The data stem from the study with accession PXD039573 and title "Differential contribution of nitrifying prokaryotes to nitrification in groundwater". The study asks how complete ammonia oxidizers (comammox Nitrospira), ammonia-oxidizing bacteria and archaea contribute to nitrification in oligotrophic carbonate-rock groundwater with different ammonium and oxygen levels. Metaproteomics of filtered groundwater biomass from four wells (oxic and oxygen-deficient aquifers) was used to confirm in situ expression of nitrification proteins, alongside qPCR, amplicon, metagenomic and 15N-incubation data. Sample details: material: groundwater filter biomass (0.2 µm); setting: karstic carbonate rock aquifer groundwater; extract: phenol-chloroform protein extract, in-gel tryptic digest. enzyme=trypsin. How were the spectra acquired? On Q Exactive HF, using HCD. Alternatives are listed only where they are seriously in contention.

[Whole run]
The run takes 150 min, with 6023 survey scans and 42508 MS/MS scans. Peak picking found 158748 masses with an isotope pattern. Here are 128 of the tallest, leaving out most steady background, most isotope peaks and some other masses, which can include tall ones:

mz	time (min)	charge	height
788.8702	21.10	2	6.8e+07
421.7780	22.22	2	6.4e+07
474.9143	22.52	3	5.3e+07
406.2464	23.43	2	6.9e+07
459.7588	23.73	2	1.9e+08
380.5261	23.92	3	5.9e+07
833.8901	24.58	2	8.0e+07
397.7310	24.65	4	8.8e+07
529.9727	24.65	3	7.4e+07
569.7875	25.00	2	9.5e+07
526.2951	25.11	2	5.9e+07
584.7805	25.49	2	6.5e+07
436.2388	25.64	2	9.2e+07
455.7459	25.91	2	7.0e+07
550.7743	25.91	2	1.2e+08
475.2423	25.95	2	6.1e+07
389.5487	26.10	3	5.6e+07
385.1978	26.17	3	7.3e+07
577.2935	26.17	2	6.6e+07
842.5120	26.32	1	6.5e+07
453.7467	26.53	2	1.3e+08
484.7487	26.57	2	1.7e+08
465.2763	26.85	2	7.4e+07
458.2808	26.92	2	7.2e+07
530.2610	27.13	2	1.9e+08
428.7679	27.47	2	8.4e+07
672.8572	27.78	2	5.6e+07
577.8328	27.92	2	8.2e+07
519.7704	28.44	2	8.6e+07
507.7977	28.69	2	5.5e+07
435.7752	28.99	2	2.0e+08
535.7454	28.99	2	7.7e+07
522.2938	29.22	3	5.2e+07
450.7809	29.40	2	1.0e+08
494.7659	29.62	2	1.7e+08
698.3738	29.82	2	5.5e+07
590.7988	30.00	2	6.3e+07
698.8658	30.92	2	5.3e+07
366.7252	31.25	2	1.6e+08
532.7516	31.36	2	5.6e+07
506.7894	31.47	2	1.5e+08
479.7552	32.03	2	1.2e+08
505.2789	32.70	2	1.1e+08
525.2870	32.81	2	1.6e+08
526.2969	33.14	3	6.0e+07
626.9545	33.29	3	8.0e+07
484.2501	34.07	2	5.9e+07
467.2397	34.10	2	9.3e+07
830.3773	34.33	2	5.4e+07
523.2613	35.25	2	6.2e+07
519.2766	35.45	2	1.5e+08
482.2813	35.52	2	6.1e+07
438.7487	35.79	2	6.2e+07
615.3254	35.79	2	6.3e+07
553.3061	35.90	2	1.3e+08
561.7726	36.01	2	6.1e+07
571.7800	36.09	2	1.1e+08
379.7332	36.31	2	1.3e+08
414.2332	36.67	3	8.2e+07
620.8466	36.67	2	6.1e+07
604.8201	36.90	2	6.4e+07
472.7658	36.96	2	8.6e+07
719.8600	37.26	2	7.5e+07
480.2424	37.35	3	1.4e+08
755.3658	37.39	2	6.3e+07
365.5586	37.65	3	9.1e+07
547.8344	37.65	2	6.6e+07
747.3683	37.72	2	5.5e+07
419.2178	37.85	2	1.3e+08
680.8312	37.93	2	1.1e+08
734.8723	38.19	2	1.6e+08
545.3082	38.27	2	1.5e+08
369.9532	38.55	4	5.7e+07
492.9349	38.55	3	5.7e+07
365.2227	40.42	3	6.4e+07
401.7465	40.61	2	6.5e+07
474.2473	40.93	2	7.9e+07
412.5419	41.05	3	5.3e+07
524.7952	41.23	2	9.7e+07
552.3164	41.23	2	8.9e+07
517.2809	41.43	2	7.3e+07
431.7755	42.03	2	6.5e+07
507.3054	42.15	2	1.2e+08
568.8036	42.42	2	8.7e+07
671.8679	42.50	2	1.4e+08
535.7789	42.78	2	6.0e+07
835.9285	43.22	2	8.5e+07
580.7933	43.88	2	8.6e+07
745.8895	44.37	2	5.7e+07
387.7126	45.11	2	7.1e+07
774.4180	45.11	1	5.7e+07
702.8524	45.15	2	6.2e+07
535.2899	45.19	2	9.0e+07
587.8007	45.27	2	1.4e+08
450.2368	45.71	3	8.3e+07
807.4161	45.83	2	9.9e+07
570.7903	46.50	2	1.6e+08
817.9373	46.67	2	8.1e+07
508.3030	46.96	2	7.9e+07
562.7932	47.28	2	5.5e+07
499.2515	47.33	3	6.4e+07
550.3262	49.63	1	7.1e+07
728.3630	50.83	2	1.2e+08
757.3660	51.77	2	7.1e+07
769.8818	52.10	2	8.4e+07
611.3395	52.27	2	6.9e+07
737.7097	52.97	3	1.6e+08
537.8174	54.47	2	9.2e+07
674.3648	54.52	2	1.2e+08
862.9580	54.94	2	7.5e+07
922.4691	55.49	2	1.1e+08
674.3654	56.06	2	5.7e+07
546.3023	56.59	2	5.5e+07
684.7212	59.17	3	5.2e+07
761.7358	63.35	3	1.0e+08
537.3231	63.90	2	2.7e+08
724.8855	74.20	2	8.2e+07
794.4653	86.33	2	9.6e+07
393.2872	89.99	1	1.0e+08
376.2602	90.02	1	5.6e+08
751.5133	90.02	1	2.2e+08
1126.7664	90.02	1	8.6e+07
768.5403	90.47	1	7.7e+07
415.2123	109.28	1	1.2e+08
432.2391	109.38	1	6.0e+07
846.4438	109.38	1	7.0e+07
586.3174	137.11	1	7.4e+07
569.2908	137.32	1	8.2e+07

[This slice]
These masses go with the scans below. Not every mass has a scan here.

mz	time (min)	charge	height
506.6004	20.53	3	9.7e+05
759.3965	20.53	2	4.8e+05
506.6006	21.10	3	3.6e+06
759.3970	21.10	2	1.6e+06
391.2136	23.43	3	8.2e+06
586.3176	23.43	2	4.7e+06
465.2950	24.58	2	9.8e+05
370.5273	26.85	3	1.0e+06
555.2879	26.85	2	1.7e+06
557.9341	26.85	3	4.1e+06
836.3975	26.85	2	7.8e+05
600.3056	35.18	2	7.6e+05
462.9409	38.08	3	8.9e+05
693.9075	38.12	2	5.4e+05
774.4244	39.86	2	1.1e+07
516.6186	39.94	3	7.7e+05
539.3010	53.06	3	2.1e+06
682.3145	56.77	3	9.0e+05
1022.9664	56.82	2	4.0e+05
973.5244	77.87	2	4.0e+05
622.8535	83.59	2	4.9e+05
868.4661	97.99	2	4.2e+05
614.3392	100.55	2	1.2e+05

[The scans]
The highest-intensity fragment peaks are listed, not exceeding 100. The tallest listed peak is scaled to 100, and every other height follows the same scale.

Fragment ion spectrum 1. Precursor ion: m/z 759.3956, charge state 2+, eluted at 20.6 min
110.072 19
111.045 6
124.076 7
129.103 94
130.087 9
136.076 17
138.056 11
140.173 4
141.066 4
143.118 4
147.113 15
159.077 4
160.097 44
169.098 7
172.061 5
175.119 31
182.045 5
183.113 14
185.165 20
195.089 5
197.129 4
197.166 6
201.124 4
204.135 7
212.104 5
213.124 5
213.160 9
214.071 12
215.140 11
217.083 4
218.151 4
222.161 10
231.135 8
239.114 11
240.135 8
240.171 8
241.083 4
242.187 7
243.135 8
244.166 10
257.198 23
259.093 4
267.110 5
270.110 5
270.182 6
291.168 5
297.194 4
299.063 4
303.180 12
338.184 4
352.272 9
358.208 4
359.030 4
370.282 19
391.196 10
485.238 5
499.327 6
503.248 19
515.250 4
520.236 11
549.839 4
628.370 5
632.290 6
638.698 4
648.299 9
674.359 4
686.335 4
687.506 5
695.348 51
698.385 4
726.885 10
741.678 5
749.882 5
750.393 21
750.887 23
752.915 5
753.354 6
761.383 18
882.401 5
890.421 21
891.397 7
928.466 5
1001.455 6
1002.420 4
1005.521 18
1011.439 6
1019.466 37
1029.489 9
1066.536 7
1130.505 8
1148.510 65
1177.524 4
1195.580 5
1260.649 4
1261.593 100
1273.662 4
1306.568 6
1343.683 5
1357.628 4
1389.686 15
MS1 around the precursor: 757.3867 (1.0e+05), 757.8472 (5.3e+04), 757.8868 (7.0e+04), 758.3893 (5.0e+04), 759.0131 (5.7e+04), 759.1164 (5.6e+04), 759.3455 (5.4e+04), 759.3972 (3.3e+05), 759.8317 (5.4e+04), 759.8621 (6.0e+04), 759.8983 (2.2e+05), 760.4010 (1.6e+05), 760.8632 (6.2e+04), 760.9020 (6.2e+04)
Fragment annotation:
- y1 +R, 175.119
- y3 +SE, 391.196
- y4 +E, 520.236
- y5 +Q, 648.299
- y6 +L, 761.383
- y7 +E, 890.421
- y8 +Q[Deamidated], 1019.466
- y9 +E, 1148.510
- y10 +L, 1261.593
- y11 +K, 1389.686
- y11++, 695.348
- b2 +KK, 257.198
- b3 +L, 370.282
- b4 +E, 499.327
- b5 +Q[Deamidated], 628.370
- b11, 1343.683
- y8-H2O, 1001.455
- y9-H2O, 1130.505
- y11-H2O++, 686.335
- b2-NH3, 240.171
- b3-H2O, 352.272
- p-H2O++, 750.393
- p-NH3++, 750.887
- int(LE-CO), 215.140
- int(ES), 217.083
- int(EQ[Deamidated]-H2O), 241.083
- int(KL), 242.187
- int(LE), 243.135
- int(EQ[Deamidated]), 259.093
Peptide: KKLEQ[Deamidated]ELQESER, 0.99

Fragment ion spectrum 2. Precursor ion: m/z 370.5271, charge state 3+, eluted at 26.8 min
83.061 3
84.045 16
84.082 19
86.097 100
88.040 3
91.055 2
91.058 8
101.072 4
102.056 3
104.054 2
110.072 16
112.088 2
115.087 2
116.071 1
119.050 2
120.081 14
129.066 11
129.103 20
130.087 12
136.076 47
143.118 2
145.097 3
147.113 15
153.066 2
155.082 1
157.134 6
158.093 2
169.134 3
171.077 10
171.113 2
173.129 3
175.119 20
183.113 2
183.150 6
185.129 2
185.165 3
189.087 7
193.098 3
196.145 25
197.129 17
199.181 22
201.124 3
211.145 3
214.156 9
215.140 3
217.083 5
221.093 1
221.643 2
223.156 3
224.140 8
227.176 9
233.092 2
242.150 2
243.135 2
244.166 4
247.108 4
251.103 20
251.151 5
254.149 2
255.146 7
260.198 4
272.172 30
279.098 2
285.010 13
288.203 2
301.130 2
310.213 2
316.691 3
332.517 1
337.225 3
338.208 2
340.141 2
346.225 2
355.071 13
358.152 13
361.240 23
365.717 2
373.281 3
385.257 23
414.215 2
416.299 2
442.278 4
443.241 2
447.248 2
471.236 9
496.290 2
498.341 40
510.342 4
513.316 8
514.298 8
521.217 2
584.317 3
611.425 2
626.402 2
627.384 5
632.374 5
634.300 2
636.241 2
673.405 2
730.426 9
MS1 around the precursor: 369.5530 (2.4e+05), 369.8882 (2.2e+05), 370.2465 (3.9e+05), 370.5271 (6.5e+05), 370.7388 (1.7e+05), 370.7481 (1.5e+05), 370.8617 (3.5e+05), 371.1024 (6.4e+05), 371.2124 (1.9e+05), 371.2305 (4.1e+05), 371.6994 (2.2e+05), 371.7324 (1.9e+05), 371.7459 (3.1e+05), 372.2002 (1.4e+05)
Fragment annotation:
- y1 +K, 147.113
- y2 +I, 260.198
- y3 +I, 373.281
- y4 +H, 510.342
- y5 +Y, 673.405
- y6 +G, 730.426
- y6++, 365.717
- y7++ +Y, 447.248
- b2 +TD, 217.083
- y1-H2O, 129.103
- y1-NH3, 130.087
- a2, 189.087
- int(GYH), 358.152
- int(YHI), 414.215
- int(GYHI), 471.236
- int(YGYH), 521.217
- K-NH3 immonium, 84.082
- L/I immonium, 86.097
- D immonium, 88.040
- H immonium, 110.072
- Y immonium, 136.076
Peptide: TDYGYHIIK, 0.99

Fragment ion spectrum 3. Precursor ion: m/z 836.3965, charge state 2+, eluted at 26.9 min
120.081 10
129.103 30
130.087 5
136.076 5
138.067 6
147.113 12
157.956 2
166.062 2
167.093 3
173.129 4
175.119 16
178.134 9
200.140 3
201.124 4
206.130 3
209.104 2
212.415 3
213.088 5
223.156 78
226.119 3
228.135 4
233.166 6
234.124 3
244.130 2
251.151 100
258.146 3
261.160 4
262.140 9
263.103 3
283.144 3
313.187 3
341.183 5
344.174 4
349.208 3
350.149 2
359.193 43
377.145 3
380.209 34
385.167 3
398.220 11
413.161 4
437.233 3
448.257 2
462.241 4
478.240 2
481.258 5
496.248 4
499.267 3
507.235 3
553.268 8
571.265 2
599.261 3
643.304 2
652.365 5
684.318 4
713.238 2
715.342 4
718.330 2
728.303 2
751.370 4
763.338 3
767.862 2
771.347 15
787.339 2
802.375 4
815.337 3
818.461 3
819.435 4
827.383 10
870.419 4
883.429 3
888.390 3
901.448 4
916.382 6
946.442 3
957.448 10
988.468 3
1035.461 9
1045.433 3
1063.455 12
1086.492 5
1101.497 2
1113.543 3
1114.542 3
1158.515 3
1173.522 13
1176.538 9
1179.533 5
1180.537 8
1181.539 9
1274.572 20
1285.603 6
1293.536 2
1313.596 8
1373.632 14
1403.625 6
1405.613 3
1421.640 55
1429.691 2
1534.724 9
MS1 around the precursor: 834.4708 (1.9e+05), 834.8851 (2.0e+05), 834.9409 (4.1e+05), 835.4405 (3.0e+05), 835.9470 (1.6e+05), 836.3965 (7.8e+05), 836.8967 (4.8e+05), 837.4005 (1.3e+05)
Fragment annotation:
- y1 +K, 147.113
- y2 +D, 262.140
- y3 +P, 359.193
- y4 +H, 496.248
- y5 +G, 553.268
- y6 +M, 684.318
- y7 +S, 771.347
- y8 +V, 870.419
- y9 +S, 957.448
- y10 +E, 1086.492
- y11 +S, 1173.522
- y12 +T, 1274.572
- y13 +F, 1421.640
- y14 +L, 1534.724
- y14++, 767.862
- b2 +HL, 251.151
- b3 +F, 398.220
- b4 +T, 499.267
- b6 +SE, 715.342
- b7 +S, 802.375
- b8 +V, 901.448
- b9 +S, 988.468
- b11 +MG, 1176.538
- b12 +H, 1313.596
- b14++ +PD, 763.338
- y1-H2O, 129.103
- y1-NH3, 130.087
- y2-H2O, 244.130
- y3-H2O, 341.183
- y4-H2O, 478.240
- y13-H2O, 1403.625
- b3-H2O, 380.209
- b4-H2O, 481.258
- b8-H2O, 883.429
- b10-H2O, 1101.497
- a2, 223.156
- a12, 1285.603
- p-H2O++, 827.383
- int(PD), 213.088
- int(LF-CO), 233.166
- int(LF), 261.160
- int(HPD), 350.149
- int(SMGH), 413.161
- F immonium, 120.081
Peptide: HLFTSESVSMGHPDK, 0.99

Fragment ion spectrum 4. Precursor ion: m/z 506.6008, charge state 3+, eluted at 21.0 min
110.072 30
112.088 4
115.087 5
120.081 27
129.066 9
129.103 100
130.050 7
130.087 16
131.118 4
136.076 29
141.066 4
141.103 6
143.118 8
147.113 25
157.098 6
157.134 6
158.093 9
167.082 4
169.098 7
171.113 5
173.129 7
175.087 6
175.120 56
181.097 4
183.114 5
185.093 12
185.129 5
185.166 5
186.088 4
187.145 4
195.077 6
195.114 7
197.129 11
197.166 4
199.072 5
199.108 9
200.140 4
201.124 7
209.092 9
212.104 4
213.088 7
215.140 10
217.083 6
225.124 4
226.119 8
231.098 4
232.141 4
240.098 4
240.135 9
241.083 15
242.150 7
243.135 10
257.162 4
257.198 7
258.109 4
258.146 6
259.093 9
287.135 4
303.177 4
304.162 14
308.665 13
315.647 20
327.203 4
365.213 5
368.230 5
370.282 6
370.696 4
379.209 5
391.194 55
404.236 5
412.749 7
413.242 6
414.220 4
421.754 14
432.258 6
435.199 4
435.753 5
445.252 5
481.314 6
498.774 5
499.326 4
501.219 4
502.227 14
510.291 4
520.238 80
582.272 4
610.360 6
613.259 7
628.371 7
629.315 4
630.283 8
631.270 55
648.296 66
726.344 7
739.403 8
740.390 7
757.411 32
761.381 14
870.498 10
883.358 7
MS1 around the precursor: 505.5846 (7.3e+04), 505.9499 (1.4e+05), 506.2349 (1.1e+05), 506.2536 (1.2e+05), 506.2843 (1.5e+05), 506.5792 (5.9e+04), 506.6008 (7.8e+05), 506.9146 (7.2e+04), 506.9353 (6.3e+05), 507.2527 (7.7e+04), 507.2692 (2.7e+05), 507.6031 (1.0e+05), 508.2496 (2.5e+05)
Same neutral mass as scan 1, at another charge and at about the same time. Shared peaks include scan 1's b3, b4, b5, y1, y3, y4, y5 and y6.
Fragment annotation:
- y1 +R, 175.120
- y2 +E, 304.162
- y3 +S, 391.194
- y4 +E, 520.238
- y5 +Q, 648.296
- y6 +L, 761.381
- b2 +KK, 257.198
- b2++, 129.103
- b3 +L, 370.282
- b4 +E, 499.326
- b5 +Q[Deamidated], 628.371
- b6 +E, 757.411
- b6++, 379.209
- b7 +L, 870.498
- b7++, 435.753
- y1-NH3, 158.093
- y2-NH3, 287.135
- y4-H2O, 502.227
- y5-H2O, 630.283
- y5-NH3, 631.270
- y5-H2O++, 315.647
- b4-H2O, 481.314
- b5-H2O, 610.360
- b6-H2O, 739.403
- b6-NH3, 740.390
- b6-NH3++, 370.696
- int(ES-H2O), 199.072
- int(LE-CO), 215.140
- int(ES), 217.083
- int(LE-H2O), 225.124
- int(EQ[Deamidated]-CO), 231.098
- int(QE-H2O), 240.098
- int(EQ[Deamidated]-H2O), 241.083
- int(LQ), 242.150
- int(LE), 243.135
- int(QE), 258.109
- int(EQ[Deamidated]), 259.093
- int(LEQ[Deamidated]E), 501.219
- R-NH3 immonium, 112.088
Peptide: KKLEQ[Deamidated]ELQESER, 0.99

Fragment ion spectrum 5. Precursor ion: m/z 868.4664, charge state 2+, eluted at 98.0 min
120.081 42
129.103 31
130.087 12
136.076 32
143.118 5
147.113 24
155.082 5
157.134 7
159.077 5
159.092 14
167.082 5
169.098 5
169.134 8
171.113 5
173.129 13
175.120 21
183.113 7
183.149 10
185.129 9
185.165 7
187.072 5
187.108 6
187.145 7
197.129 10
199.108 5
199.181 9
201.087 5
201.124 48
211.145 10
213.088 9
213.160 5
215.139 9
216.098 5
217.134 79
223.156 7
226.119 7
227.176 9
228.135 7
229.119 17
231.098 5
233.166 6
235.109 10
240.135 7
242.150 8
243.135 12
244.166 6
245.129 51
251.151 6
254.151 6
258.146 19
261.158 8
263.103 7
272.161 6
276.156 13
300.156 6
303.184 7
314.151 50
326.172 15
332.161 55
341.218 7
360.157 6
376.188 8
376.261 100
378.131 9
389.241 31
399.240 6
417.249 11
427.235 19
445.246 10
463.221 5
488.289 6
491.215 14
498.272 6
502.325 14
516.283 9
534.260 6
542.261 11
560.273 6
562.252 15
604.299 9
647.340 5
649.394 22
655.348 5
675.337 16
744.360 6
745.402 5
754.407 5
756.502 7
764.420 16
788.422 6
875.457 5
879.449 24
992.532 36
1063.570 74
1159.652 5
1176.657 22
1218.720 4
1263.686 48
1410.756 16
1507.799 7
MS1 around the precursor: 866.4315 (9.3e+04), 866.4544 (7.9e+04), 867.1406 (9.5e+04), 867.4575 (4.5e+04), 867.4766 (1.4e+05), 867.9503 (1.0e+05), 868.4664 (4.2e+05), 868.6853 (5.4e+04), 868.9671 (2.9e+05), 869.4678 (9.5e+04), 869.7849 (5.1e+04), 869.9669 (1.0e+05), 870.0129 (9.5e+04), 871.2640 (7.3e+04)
Fragment annotation:
- y1 +K, 147.113
- y2 +E, 276.156
- y3 +L, 389.241
- y4 +I, 502.325
- y5 +F, 649.394
- y6 +D, 764.420
- y7 +D, 879.449
- y8 +L, 992.532
- y9 +A, 1063.570
- y10 +I, 1176.657
- y11 +S, 1263.686
- y12 +F, 1410.756
- y13 +P, 1507.799
- y13++, 754.407
- b2 +DL, 229.119
- b3 +P, 326.172
- b5 +FS, 560.273
- y1-H2O, 129.103
- y1-NH3, 130.087
- y2-H2O, 258.146
- y13-H2O++, 745.402
- b5-H2O, 542.261
- b6-H2O, 655.348
- a2, 201.124
- int(SIA-H2O), 254.151
- int(SIA), 272.161
- int(ALD), 300.156
- int(PFS-H2O), 314.151
- int(PFS), 332.161
- int(DFI), 376.188
- int(DDF), 378.131
- int(LPFS), 445.246
- int(LDDF), 491.215
- int(PFSIA), 516.283
- F immonium, 120.081
Peptide: DLPFSIALDDFILEK, 0.99

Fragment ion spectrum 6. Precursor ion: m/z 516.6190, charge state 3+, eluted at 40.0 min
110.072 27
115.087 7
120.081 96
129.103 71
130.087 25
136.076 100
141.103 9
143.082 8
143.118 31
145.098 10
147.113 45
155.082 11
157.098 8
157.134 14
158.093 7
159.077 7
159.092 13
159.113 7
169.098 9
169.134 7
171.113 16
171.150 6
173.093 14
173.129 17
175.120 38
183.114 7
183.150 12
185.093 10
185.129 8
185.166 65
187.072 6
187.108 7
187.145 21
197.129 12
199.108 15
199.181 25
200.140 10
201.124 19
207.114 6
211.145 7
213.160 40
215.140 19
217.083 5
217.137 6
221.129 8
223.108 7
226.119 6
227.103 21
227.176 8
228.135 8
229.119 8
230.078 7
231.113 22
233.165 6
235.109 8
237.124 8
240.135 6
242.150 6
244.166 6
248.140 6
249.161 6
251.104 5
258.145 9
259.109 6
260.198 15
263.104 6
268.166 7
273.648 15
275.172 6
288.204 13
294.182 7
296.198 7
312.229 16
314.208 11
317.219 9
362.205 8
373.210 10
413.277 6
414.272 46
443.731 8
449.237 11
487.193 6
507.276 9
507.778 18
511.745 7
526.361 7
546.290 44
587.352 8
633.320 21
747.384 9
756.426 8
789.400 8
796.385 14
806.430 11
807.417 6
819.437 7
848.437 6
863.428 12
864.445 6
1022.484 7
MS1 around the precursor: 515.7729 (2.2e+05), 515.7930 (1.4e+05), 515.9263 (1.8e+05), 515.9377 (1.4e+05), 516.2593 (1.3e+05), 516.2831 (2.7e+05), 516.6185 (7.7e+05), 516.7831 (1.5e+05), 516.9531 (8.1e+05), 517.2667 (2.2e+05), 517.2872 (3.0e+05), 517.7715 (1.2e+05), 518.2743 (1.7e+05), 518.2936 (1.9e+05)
Fragment annotation:
- y1 +K, 147.113
- y2 +Q, 275.172
- y3 +S, 362.205
- y4 +S, 449.237
- y5 +P, 546.290
- y5++, 273.648
- y6 +S, 633.320
- y7 +Y, 796.385
- y9 +PE, 1022.484
- y9++, 511.745
- b2 +LV, 213.160
- b3 +V, 312.229
- b5 +IT, 526.361
- y1-H2O, 129.103
- y1-NH3, 130.087
- y2-NH3, 258.145
- y3-NH3++, 173.093
- a2, 185.166
- int(VIT-H2O), 296.198
- int(VIT), 314.208
- int(VVIT), 413.277
- Y immonium, 136.076
Peptide: LVVITPEYSPSSQK, 0.99

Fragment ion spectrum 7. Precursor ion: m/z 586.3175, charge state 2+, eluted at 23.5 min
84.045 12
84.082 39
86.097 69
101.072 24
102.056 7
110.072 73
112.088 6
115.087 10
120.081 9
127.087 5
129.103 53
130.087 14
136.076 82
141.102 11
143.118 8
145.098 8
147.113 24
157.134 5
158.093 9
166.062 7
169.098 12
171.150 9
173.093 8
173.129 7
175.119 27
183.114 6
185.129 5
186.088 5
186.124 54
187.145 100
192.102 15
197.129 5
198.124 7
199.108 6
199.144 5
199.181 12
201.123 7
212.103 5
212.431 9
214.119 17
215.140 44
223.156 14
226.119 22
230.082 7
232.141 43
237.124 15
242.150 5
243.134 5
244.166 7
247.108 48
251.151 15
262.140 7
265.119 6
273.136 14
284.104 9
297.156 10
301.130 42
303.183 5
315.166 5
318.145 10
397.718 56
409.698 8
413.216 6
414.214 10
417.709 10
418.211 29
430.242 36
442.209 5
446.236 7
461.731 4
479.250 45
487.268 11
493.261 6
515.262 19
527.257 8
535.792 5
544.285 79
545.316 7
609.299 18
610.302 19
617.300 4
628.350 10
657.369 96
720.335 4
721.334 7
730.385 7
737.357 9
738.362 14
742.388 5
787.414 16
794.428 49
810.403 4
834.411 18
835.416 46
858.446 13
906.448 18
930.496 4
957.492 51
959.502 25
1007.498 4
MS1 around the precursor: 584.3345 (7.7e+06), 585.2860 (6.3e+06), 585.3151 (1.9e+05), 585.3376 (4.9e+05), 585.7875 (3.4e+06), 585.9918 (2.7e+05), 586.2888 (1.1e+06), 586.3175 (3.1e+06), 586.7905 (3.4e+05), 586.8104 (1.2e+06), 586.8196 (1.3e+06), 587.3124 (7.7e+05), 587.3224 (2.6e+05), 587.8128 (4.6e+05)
Fragment annotation:
- y1 +R, 175.119
- y2 +G, 232.141
- y4 +PT, 430.242
- y5 +N, 544.285
- y6 +I, 657.369
- y7 +H, 794.428
- y7++, 397.718
- y8 +Y, 957.492
- y8++, 479.250
- y9++ +I, 535.792
- b2 +TI, 215.140
- b4 +YH, 515.262
- b5 +I, 628.350
- b6 +N, 742.388
- y1-NH3, 158.093
- y4-NH3, 413.216
- y5-NH3, 527.257
- b2-H2O, 197.129
- a2, 187.145
- a4, 487.268
- int(PT), 199.108
- int(NP), 212.103
- int(HI-CO), 223.156
- int(HI), 251.151
- int(YH-CO), 273.136
- int(YH), 301.130
- int(IYH), 414.214
- L/I immonium, 86.097
- H immonium, 110.072
- R-NH3 immonium, 112.088
- Y immonium, 136.076
Peptide: TIYHINPTGR, 0.99

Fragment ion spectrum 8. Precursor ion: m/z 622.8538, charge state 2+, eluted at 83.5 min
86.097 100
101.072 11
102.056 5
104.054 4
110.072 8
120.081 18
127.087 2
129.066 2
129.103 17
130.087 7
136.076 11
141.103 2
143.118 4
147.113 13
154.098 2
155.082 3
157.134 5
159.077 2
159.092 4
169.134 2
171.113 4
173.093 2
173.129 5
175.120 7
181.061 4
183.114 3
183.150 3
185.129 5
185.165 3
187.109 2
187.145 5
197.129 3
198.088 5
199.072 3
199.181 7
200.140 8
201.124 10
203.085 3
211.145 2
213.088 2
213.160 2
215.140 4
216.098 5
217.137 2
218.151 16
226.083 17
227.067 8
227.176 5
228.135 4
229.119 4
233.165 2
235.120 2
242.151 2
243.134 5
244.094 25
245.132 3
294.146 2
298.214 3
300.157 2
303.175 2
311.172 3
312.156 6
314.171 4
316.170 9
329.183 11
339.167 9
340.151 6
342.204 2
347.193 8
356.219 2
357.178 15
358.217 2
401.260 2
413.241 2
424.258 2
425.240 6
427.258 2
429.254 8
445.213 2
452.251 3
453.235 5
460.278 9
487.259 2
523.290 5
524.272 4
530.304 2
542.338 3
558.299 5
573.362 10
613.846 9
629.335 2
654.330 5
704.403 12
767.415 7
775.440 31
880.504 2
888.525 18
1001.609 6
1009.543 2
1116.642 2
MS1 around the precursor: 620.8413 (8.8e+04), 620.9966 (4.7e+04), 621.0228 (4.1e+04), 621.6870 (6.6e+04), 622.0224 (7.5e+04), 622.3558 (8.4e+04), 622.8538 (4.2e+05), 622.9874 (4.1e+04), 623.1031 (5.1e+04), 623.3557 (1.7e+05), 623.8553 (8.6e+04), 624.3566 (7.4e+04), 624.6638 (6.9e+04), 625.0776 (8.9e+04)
Fragment annotation:
- y1 +K, 147.113
- y2 +A, 218.151
- y3 +E, 347.193
- y4 +L, 460.278
- y5 +L, 573.362
- y6 +M, 704.403
- y7 +A, 775.440
- y8 +I, 888.525
- y9 +I, 1001.609
- y10 +D, 1116.642
- b2 +QD, 244.094
- b3 +I, 357.178
- y1-H2O, 129.103
- y1-NH3, 130.087
- y2-H2O, 200.140
- y2-NH3, 201.124
- b2-H2O, 226.083
- b2-NH3, 227.067
- b3-H2O, 339.167
- b3-NH3, 340.151
- b4-H2O, 452.251
- b4-NH3, 453.235
- b5-H2O, 523.290
- b5-NH3, 524.272
- b6-H2O, 654.330
- b7-H2O, 767.415
- b8-H2O, 880.504
- b9-H2O, 1009.543
- a1, 101.072
- a2, 216.098
- a3, 329.183
- p-H2O++, 613.846
- int(IA-CO), 157.134
- int(IA), 185.129
- int(II-CO), 199.181
- int(AM), 203.085
- int(LE-CO), 215.140
- int(ML-CO), 217.137
- int(II), 227.176
- int(DI), 229.119
- int(LE), 243.134
- int(ML), 245.132
- int(IIA), 298.214
- int(LEA), 314.171
- int(IAM), 316.170
- int(DII), 342.204
- int(LLE), 356.219
- int(MLL), 358.217
- int(DIIA), 413.241
- int(LLEA), 427.258
- int(IIAM), 429.254
- int(MLLE), 487.259
- L/I immonium, 86.097
- E immonium, 102.056
- M immonium, 104.054
Peptide: QDIIAMLLEAK, 0.99

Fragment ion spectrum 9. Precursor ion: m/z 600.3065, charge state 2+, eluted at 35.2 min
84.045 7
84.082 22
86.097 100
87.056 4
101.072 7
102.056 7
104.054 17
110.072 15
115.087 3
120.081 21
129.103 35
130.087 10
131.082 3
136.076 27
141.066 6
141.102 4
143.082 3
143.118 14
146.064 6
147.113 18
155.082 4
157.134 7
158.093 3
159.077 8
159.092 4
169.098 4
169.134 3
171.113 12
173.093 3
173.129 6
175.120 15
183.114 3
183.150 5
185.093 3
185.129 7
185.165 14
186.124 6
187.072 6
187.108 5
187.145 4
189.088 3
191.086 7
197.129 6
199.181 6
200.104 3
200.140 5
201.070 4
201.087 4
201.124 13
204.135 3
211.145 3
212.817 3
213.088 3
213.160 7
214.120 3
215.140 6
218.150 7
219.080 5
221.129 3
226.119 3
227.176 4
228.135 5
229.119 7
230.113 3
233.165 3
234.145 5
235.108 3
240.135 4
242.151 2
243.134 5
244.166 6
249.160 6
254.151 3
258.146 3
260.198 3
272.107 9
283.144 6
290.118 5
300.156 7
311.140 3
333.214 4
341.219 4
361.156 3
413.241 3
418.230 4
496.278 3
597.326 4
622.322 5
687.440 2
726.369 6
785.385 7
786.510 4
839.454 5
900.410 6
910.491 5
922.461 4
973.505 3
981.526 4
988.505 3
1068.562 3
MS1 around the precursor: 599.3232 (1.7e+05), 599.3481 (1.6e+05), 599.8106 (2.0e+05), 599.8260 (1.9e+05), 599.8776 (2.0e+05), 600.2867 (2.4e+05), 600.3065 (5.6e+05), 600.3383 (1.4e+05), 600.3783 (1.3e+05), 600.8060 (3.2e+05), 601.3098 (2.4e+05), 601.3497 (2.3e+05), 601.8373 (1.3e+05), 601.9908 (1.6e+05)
Fragment annotation:
- y1 +K, 147.113
- y2 +S, 234.145
- y3 +V, 333.214
- y4 +Y, 496.278
- y6 +E[Methyl]S, 726.369
- y7 +I, 839.454
- y8 +A, 910.491
- y9 +A, 981.526
- y10 +S, 1068.562
- b2 +MS, 219.080
- b3 +A, 290.118
- b4 +A, 361.156
- y1-H2O, 129.103
- y1-NH3, 130.087
- b2-H2O, 201.070
- b3-H2O, 272.107
- a2, 191.086
- int(SAA), 230.113
- K-NH3 immonium, 84.082
- L/I immonium, 86.097
- M immonium, 104.054
- Y immonium, 136.076
Peptide: MSAAIE[Methyl]SYVSK, 0.65; another sequence or form, 0.35

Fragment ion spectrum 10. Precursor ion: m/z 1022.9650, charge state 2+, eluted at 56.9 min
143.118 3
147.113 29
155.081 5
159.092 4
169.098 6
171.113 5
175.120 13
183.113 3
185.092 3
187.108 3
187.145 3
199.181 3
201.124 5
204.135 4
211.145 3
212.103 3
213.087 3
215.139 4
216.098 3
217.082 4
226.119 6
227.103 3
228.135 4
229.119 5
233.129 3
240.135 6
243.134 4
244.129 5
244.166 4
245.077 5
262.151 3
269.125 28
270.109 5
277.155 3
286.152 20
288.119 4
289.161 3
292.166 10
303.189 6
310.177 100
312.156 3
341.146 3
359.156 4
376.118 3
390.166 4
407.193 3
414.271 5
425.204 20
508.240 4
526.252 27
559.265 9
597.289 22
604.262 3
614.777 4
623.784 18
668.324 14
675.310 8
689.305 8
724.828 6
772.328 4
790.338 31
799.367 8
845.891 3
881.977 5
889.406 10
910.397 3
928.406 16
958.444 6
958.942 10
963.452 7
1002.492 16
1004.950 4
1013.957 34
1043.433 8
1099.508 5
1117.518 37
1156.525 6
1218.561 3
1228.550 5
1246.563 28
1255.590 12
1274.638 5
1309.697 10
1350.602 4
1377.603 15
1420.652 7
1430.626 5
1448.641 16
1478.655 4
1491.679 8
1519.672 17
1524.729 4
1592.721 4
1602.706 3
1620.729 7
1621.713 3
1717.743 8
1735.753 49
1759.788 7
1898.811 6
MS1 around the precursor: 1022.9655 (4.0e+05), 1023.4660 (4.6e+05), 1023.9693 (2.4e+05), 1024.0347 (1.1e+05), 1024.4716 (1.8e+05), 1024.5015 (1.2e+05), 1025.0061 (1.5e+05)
Fragment annotation:
- y1 +K, 147.113
- y2 +Y, 310.177
- y3 +D, 425.204
- y4 +T, 526.252
- y5 +A, 597.289
- y6 +A, 668.324
- y7 +M, 799.367
- y8 +E, 928.406
- y9 +D, 1043.433
- y10 +L, 1156.525
- y11 +V, 1255.590
- y15, 1759.788
- y16++ +R, 958.444
- b2 +ER, 286.152
- b5 +PYE, 675.310
- b6 +D, 790.338
- b7 +V, 889.406
- b8 +L, 1002.492
- b9 +D, 1117.518
- b9++, 559.265
- b10 +E, 1246.563
- b10++, 623.784
- b11 +M, 1377.603
- b11++, 689.305
- b12 +A, 1448.641
- b12++, 724.828
- b13 +A, 1519.672
- b14 +T, 1620.729
- b15 +D, 1735.753
- b16 +Y, 1898.811
- y2-H2O, 292.166
- y3-H2O, 407.193
- y4-H2O, 508.240
- y8-H2O, 910.397
- b2-NH3, 269.125
- b6-H2O, 772.328
- b9-H2O, 1099.508
- b10-H2O, 1228.550
- b10-H2O++, 614.777
- b12-H2O, 1430.626
- b14-H2O, 1602.706
- b15-H2O, 1717.743
- a10, 1218.561
- a12, 1420.652
- a13, 1491.679
- a14, 1592.721
- p-H2O++, 1013.957
- int(LD-CO), 201.124
- int(TD), 217.082
- int(AAT-H2O), 226.119
- int(LD), 229.119
- int(AAT), 244.129
- int(ED), 245.077
- int(ATD-H2O), 270.109
- int(ATD), 288.119
- int(AATD), 359.156
- int(DEM), 376.118
- int(PYE), 390.166
- int(PYEDV), 604.262
- y16++ iso1, 958.942
Peptide: ERPYEDVLDEMAATDYK, 0.99

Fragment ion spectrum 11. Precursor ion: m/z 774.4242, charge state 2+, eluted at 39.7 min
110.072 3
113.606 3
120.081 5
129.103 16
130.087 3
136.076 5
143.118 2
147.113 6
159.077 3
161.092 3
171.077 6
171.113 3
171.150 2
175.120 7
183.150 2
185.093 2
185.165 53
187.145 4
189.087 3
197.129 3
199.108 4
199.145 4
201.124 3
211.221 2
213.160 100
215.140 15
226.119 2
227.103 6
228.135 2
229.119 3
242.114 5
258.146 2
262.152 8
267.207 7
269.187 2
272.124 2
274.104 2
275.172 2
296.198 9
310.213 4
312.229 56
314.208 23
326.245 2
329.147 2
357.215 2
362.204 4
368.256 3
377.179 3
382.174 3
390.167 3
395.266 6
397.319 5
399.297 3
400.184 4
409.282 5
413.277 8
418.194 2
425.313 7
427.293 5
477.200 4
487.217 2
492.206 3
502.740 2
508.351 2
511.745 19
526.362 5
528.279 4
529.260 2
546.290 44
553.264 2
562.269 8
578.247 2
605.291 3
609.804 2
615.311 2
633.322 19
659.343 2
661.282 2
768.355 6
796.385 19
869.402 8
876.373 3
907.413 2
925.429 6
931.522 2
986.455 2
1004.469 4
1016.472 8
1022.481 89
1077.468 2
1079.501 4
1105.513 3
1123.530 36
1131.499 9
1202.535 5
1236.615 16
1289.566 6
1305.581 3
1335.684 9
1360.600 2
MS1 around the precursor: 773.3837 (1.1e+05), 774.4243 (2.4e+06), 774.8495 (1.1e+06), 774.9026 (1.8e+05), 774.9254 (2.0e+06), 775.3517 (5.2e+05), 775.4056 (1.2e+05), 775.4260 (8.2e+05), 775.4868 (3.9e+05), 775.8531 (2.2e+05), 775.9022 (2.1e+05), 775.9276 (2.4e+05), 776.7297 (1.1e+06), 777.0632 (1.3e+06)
Same neutral mass as scan 6, in a different charge state and at about the same time. Shared peaks include scan 6's y1, y2, y3, y5, y6, y7, y9 and y9++.
Fragment annotation:
- y1 +K, 147.113
- y2 +Q, 275.172
- y3 +S, 362.204
- y5 +PS, 546.290
- y6 +S, 633.322
- y7 +Y, 796.385
- y8 +E, 925.429
- y9 +P, 1022.481
- y9++, 511.745
- y10 +T, 1123.530
- y10++, 562.269
- y11 +I, 1236.615
- y12 +V, 1335.684
- b2 +LV, 213.160
- b3 +V, 312.229
- b4 +I, 425.313
- b5 +T, 526.362
- y1-H2O, 129.103
- y1-NH3, 130.087
- y2-NH3, 258.146
- y5-H2O, 528.279
- y5-NH3, 529.260
- y6-H2O, 615.311
- y8-H2O, 907.413
- y9-H2O, 1004.469
- y9-H2O++, 502.740
- y10-H2O, 1105.513
- y10-H2O++, 553.264
- y11-H2O++, 609.804
- y12-H2O++, 659.343
- b5-H2O, 508.351
- a2, 185.165
- a4, 397.319
- int(TP-CO), 171.113
- int(VV-CO), 171.150
- int(SP), 185.093
- int(IT-CO), 187.145
- int(IT-H2O), 197.129
- int(TP), 199.108
- int(VV), 199.145
- int(IT), 215.140
- int(PE), 227.103
- int(SPS), 272.124
- int(VIT-H2O), 296.198
- int(VIT), 314.208
- int(PEY), 390.167
- int(PSSQ), 400.184
- int(VVIT), 413.277
- int(PEYS), 477.200
- int(PEYSPS), 661.282
- Y immonium, 136.076
Peptide: LVVITPEYSPSSQK, 0.99

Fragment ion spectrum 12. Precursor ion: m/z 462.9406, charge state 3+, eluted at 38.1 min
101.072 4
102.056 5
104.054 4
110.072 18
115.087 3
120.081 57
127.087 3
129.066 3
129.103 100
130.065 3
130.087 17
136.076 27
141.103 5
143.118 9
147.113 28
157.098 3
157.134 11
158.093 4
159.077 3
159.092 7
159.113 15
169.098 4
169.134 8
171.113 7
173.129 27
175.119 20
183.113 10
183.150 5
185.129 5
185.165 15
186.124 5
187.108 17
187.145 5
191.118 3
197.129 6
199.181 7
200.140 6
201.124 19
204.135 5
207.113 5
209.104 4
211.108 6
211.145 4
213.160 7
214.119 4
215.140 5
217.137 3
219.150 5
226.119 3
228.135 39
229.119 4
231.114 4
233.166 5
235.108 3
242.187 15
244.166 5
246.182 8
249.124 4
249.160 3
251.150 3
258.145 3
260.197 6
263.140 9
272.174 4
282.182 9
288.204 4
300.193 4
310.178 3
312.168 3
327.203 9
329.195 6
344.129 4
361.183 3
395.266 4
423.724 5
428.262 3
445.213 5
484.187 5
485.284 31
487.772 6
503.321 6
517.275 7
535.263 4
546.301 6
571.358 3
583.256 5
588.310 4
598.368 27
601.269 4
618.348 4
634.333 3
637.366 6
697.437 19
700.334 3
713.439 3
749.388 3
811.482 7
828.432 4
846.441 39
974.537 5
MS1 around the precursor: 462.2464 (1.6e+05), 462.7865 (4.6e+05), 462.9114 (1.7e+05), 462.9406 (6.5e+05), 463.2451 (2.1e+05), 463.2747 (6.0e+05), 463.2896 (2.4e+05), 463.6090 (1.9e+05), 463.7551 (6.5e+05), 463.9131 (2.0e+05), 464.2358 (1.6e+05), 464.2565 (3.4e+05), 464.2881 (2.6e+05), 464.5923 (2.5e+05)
Fragment annotation:
- y1 +K, 147.113
- y2 +V, 246.182
- y3++ +V, 173.129
- y5 +GT, 503.321
- y6 +D, 618.348
- y7 +M, 749.388
- y8 +P, 846.441
- y8++, 423.724
- y9 +K, 974.537
- y9++, 487.772
- y12++ +SVL, 637.366
- b2 +IS, 201.124
- b3 +V, 300.193
- y1-H2O, 129.103
- y1-NH3, 130.087
- y4-NH3++, 215.140
- y8-H2O, 828.432
- b2-H2O, 183.113
- b3-H2O, 282.182
- b4-H2O, 395.266
- int(GTV), 258.145
- int(PMD), 344.129
- int(PMDGTV), 601.269
- M immonium, 104.054
Peptide: ISVLKPMDGTVVK, 0.99

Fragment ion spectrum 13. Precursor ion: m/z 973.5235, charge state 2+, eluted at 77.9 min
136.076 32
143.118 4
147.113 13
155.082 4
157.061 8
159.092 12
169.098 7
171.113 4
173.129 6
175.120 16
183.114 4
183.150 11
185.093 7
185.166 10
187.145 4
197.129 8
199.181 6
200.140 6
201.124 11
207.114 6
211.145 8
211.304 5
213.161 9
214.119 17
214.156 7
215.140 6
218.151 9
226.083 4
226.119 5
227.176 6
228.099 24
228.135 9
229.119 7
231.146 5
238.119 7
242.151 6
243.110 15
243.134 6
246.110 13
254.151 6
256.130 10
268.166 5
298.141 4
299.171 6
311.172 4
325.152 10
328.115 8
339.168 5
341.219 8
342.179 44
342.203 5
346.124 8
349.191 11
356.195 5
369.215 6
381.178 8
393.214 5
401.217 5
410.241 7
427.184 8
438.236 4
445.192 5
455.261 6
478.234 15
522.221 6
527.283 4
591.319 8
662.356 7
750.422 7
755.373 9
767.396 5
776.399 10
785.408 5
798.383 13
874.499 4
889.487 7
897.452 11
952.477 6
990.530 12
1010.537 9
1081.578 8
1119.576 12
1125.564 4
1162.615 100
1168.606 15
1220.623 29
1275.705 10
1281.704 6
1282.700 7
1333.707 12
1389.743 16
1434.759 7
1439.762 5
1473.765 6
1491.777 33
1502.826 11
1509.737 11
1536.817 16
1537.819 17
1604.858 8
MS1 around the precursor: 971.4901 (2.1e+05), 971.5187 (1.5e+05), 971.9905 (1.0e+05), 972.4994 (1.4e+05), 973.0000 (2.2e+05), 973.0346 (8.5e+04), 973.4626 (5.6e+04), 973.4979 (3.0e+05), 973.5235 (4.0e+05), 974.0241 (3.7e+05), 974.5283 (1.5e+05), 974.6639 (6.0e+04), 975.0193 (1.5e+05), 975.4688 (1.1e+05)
Fragment annotation:
- y1 +K, 147.113
- y2 +A, 218.151
- y3 +M, 349.191
- y4 +E, 478.234
- y5 +I, 591.319
- y6 +A, 662.356
- y7 +N, 776.399
- y8 +L, 889.487
- y9 +T, 990.530
- y10 +E, 1119.576
- y11 +T, 1220.623
- y12 +L, 1333.707
- y13 +T, 1434.759
- y14 +G, 1491.777
- y15 +I, 1604.858
- b2 +VN, 214.119
- b3 +Q, 342.179
- b4 +I, 455.261
- y2-H2O, 200.140
- y2-NH3, 201.124
- y14-H2O, 1473.765
- b3-NH3, 325.152
- b4-NH3, 438.236
- int(QIG), 299.171
- int(NQI), 356.195
Peptide: VNQIGTLTETLNAIEMAK, 0.99

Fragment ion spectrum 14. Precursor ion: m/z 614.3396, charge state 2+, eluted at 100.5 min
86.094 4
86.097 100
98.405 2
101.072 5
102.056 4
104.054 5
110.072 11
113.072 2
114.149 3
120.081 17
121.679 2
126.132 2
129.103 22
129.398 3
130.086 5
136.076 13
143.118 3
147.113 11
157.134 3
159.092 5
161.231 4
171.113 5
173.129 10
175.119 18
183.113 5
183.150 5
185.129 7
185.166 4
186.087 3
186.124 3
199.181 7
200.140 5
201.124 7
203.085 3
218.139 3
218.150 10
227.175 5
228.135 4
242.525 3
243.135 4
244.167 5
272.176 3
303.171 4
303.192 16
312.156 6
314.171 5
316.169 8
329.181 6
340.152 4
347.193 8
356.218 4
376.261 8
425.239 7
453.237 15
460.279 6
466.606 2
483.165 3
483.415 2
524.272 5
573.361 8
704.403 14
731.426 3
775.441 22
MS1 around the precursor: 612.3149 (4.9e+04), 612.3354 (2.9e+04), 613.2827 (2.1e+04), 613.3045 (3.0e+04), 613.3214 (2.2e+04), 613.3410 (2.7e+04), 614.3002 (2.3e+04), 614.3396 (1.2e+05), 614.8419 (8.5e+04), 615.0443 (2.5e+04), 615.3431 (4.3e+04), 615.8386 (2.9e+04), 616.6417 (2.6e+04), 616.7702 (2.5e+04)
Relative to scan 8, this peptide measures about 17.03 Da lighter. The peaks in common include scan 8's y1, y2, y3, y4, y5, y6 and y7. Shifted by that mass: scan 8's b3 to 340.152.
Fragment annotation:
- y1 +K, 147.113
- y2 +A, 218.150
- y3 +E, 347.193
- y4 +L, 460.279
- y5 +L, 573.361
- y6 +M, 704.403
- y7 +A, 775.441
- b3 +[Gln->pyro-Glu]-QDI, 340.152
- b4 +I, 453.237
- b5 +A, 524.272
- y1-H2O, 129.103
- y1-NH3, 130.086
- y2-H2O, 200.140
- y2-NH3, 201.124
- y3-H2O, 329.181
- a3, 312.156
- a4, 425.239
- int(IA-CO), 157.134
- int(IA), 185.129
- int(II-CO), 199.181
- int(AM), 203.085
- int(II), 227.175
- int(LE), 243.135
- int(LEA), 314.171
- int(IAM), 316.169
- int(LLE), 356.218
- L/I immonium, 86.097
- Q immonium, 101.072
- E immonium, 102.056
- M immonium, 104.054
Peptide: [Gln->pyro-Glu]-QDIIAMLLEAK, 0.99

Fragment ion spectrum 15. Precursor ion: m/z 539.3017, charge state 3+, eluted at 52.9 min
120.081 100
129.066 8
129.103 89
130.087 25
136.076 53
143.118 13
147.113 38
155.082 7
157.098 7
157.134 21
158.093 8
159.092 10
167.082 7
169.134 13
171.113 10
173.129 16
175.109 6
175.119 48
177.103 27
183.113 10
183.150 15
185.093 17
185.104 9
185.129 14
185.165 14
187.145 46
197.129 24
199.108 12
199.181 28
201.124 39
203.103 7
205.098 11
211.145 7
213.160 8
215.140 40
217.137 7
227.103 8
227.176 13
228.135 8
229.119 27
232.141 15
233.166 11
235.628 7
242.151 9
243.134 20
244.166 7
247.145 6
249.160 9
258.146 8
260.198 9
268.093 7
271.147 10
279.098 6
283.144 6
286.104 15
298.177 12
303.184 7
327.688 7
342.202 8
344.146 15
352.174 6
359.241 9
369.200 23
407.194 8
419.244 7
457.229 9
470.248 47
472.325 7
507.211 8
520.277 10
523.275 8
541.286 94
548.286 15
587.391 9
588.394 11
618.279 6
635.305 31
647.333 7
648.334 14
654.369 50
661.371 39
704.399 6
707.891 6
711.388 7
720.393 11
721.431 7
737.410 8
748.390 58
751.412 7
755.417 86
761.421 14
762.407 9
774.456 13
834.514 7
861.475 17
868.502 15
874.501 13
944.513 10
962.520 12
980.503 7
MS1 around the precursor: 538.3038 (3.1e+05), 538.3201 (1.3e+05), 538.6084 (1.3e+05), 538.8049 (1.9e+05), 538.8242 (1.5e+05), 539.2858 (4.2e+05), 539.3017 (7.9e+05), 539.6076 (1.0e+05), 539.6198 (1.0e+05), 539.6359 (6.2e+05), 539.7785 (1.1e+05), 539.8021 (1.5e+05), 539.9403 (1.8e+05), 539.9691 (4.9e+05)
Fragment annotation:
- y1 +R, 175.119
- y2 +G, 232.141
- y3 +H, 369.200
- y3++, 185.104
- y4 +T, 470.248
- y4++, 235.628
- y5 +A, 541.286
- y5++, 271.147
- y6 +I, 654.369
- y6++, 327.688
- y7 +T, 755.417
- y8 +I, 868.502
- b3 +KYN[Deamidated], 407.194
- b4 +I, 520.277
- b5 +D, 635.305
- b6 +L, 748.390
- b7 +I, 861.475
- b8 +T, 962.520
- y1-NH3, 158.093
- y3-NH3, 352.174
- y5-H2O, 523.275
- y7-H2O, 737.410
- b5-NH3, 618.279
- b8-H2O, 944.513
- a6, 720.393
- int(IDL), 342.202
- int(N[Deamidated]ID), 344.146
- int(N[Deamidated]IDL), 457.229
- int(YN[Deamidated]ID), 507.211
- Y immonium, 136.076
Peptide: KYN[Deamidated]IDLITIATHGR, 0.98

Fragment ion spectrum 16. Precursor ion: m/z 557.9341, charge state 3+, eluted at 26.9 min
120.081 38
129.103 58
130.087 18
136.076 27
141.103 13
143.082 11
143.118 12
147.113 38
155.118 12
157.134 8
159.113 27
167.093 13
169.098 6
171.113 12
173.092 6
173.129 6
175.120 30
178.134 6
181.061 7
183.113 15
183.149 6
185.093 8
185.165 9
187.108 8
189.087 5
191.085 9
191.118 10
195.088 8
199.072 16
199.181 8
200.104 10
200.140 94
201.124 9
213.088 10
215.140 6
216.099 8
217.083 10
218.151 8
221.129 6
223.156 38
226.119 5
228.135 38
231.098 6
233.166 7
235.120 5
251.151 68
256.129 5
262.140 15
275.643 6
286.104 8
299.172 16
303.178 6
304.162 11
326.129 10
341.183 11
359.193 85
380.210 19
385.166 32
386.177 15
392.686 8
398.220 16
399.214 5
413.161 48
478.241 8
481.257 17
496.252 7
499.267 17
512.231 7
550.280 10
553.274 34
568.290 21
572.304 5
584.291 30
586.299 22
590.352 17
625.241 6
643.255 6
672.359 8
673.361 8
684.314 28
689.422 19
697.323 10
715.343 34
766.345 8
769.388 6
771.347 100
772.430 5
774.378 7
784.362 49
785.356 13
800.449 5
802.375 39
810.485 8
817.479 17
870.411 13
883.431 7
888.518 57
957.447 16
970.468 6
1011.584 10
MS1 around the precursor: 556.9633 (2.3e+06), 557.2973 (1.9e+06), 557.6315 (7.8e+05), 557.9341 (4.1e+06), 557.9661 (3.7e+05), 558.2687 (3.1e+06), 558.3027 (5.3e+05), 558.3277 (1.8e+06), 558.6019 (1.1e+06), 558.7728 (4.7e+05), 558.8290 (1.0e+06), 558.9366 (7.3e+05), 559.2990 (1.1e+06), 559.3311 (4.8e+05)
Same neutral mass as scan 3, at another charge and at about the same time. Shared peaks include scan 3's y2, y3, y4, y5, y6, y7, y8 and y9.
Fragment annotation:
- y1 +K, 147.113
- y2 +D, 262.140
- y3 +P, 359.193
- y4 +H, 496.252
- y5 +G, 553.274
- y6 +M, 684.314
- y7 +S, 771.347
- y7++, 386.177
- y8 +V, 870.411
- y9 +S, 957.447
- b2 +HL, 251.151
- b3 +F, 398.220
- b4 +T, 499.267
- b5 +S, 586.299
- b6 +E, 715.343
- b7 +S, 802.375
- y1-H2O, 129.103
- y1-NH3, 130.087
- y3-H2O, 341.183
- y4-H2O, 478.241
- b3-H2O, 380.210
- b4-H2O, 481.257
- b5-H2O, 568.290
- b7-H2O, 784.362
- b7-H2O++, 392.686
- b8-H2O, 883.431
- b9-H2O, 970.468
- a2, 223.156
- a7, 774.378
- int(SV-CO), 159.113
- int(GH-CO), 167.093
- int(SV-H2O), 169.098
- int(PD-CO), 185.093
- int(SV), 187.108
- int(TS), 189.087
- int(GH), 195.088
- int(SE-H2O), 199.072
- int(PD), 213.088
- int(SE), 217.083
- int(HP), 235.120
- int(MGH), 326.129
- int(SMGH), 413.161
- F immonium, 120.081
Peptide: HLFTSESVSMGHPDK, 0.99

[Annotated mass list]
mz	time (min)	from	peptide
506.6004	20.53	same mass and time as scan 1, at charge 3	KKLEQ[Deamidated]ELQESER
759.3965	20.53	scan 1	KKLEQ[Deamidated]ELQESER
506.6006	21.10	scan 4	KKLEQ[Deamidated]ELQESER
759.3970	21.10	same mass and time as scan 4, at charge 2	KKLEQ[Deamidated]ELQESER
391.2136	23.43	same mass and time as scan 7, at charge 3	TIYHINPTGR
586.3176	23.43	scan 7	TIYHINPTGR
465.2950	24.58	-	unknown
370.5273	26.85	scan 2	TDYGYHIIK
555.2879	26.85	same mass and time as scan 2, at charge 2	TDYGYHIIK
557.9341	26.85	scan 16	HLFTSESVSMGHPDK
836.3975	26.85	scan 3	HLFTSESVSMGHPDK
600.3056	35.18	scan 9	MSAAIE[Methyl]SYVSK (uncertain)
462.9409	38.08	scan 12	ISVLKPMDGTVVK
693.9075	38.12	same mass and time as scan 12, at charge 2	ISVLKPMDGTVVK
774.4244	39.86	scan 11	LVVITPEYSPSSQK
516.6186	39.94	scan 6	LVVITPEYSPSSQK
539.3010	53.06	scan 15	KYN[Deamidated]IDLITIATHGR
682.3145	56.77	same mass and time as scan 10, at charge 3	ERPYEDVLDEMAATDYK
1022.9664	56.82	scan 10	ERPYEDVLDEMAATDYK
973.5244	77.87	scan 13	VNQIGTLTETLNAIEMAK
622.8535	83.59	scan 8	QDIIAMLLEAK
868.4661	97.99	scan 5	DLPFSIALDDFILEK
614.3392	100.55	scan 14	[Gln->pyro-Glu]-QDIIAMLLEAK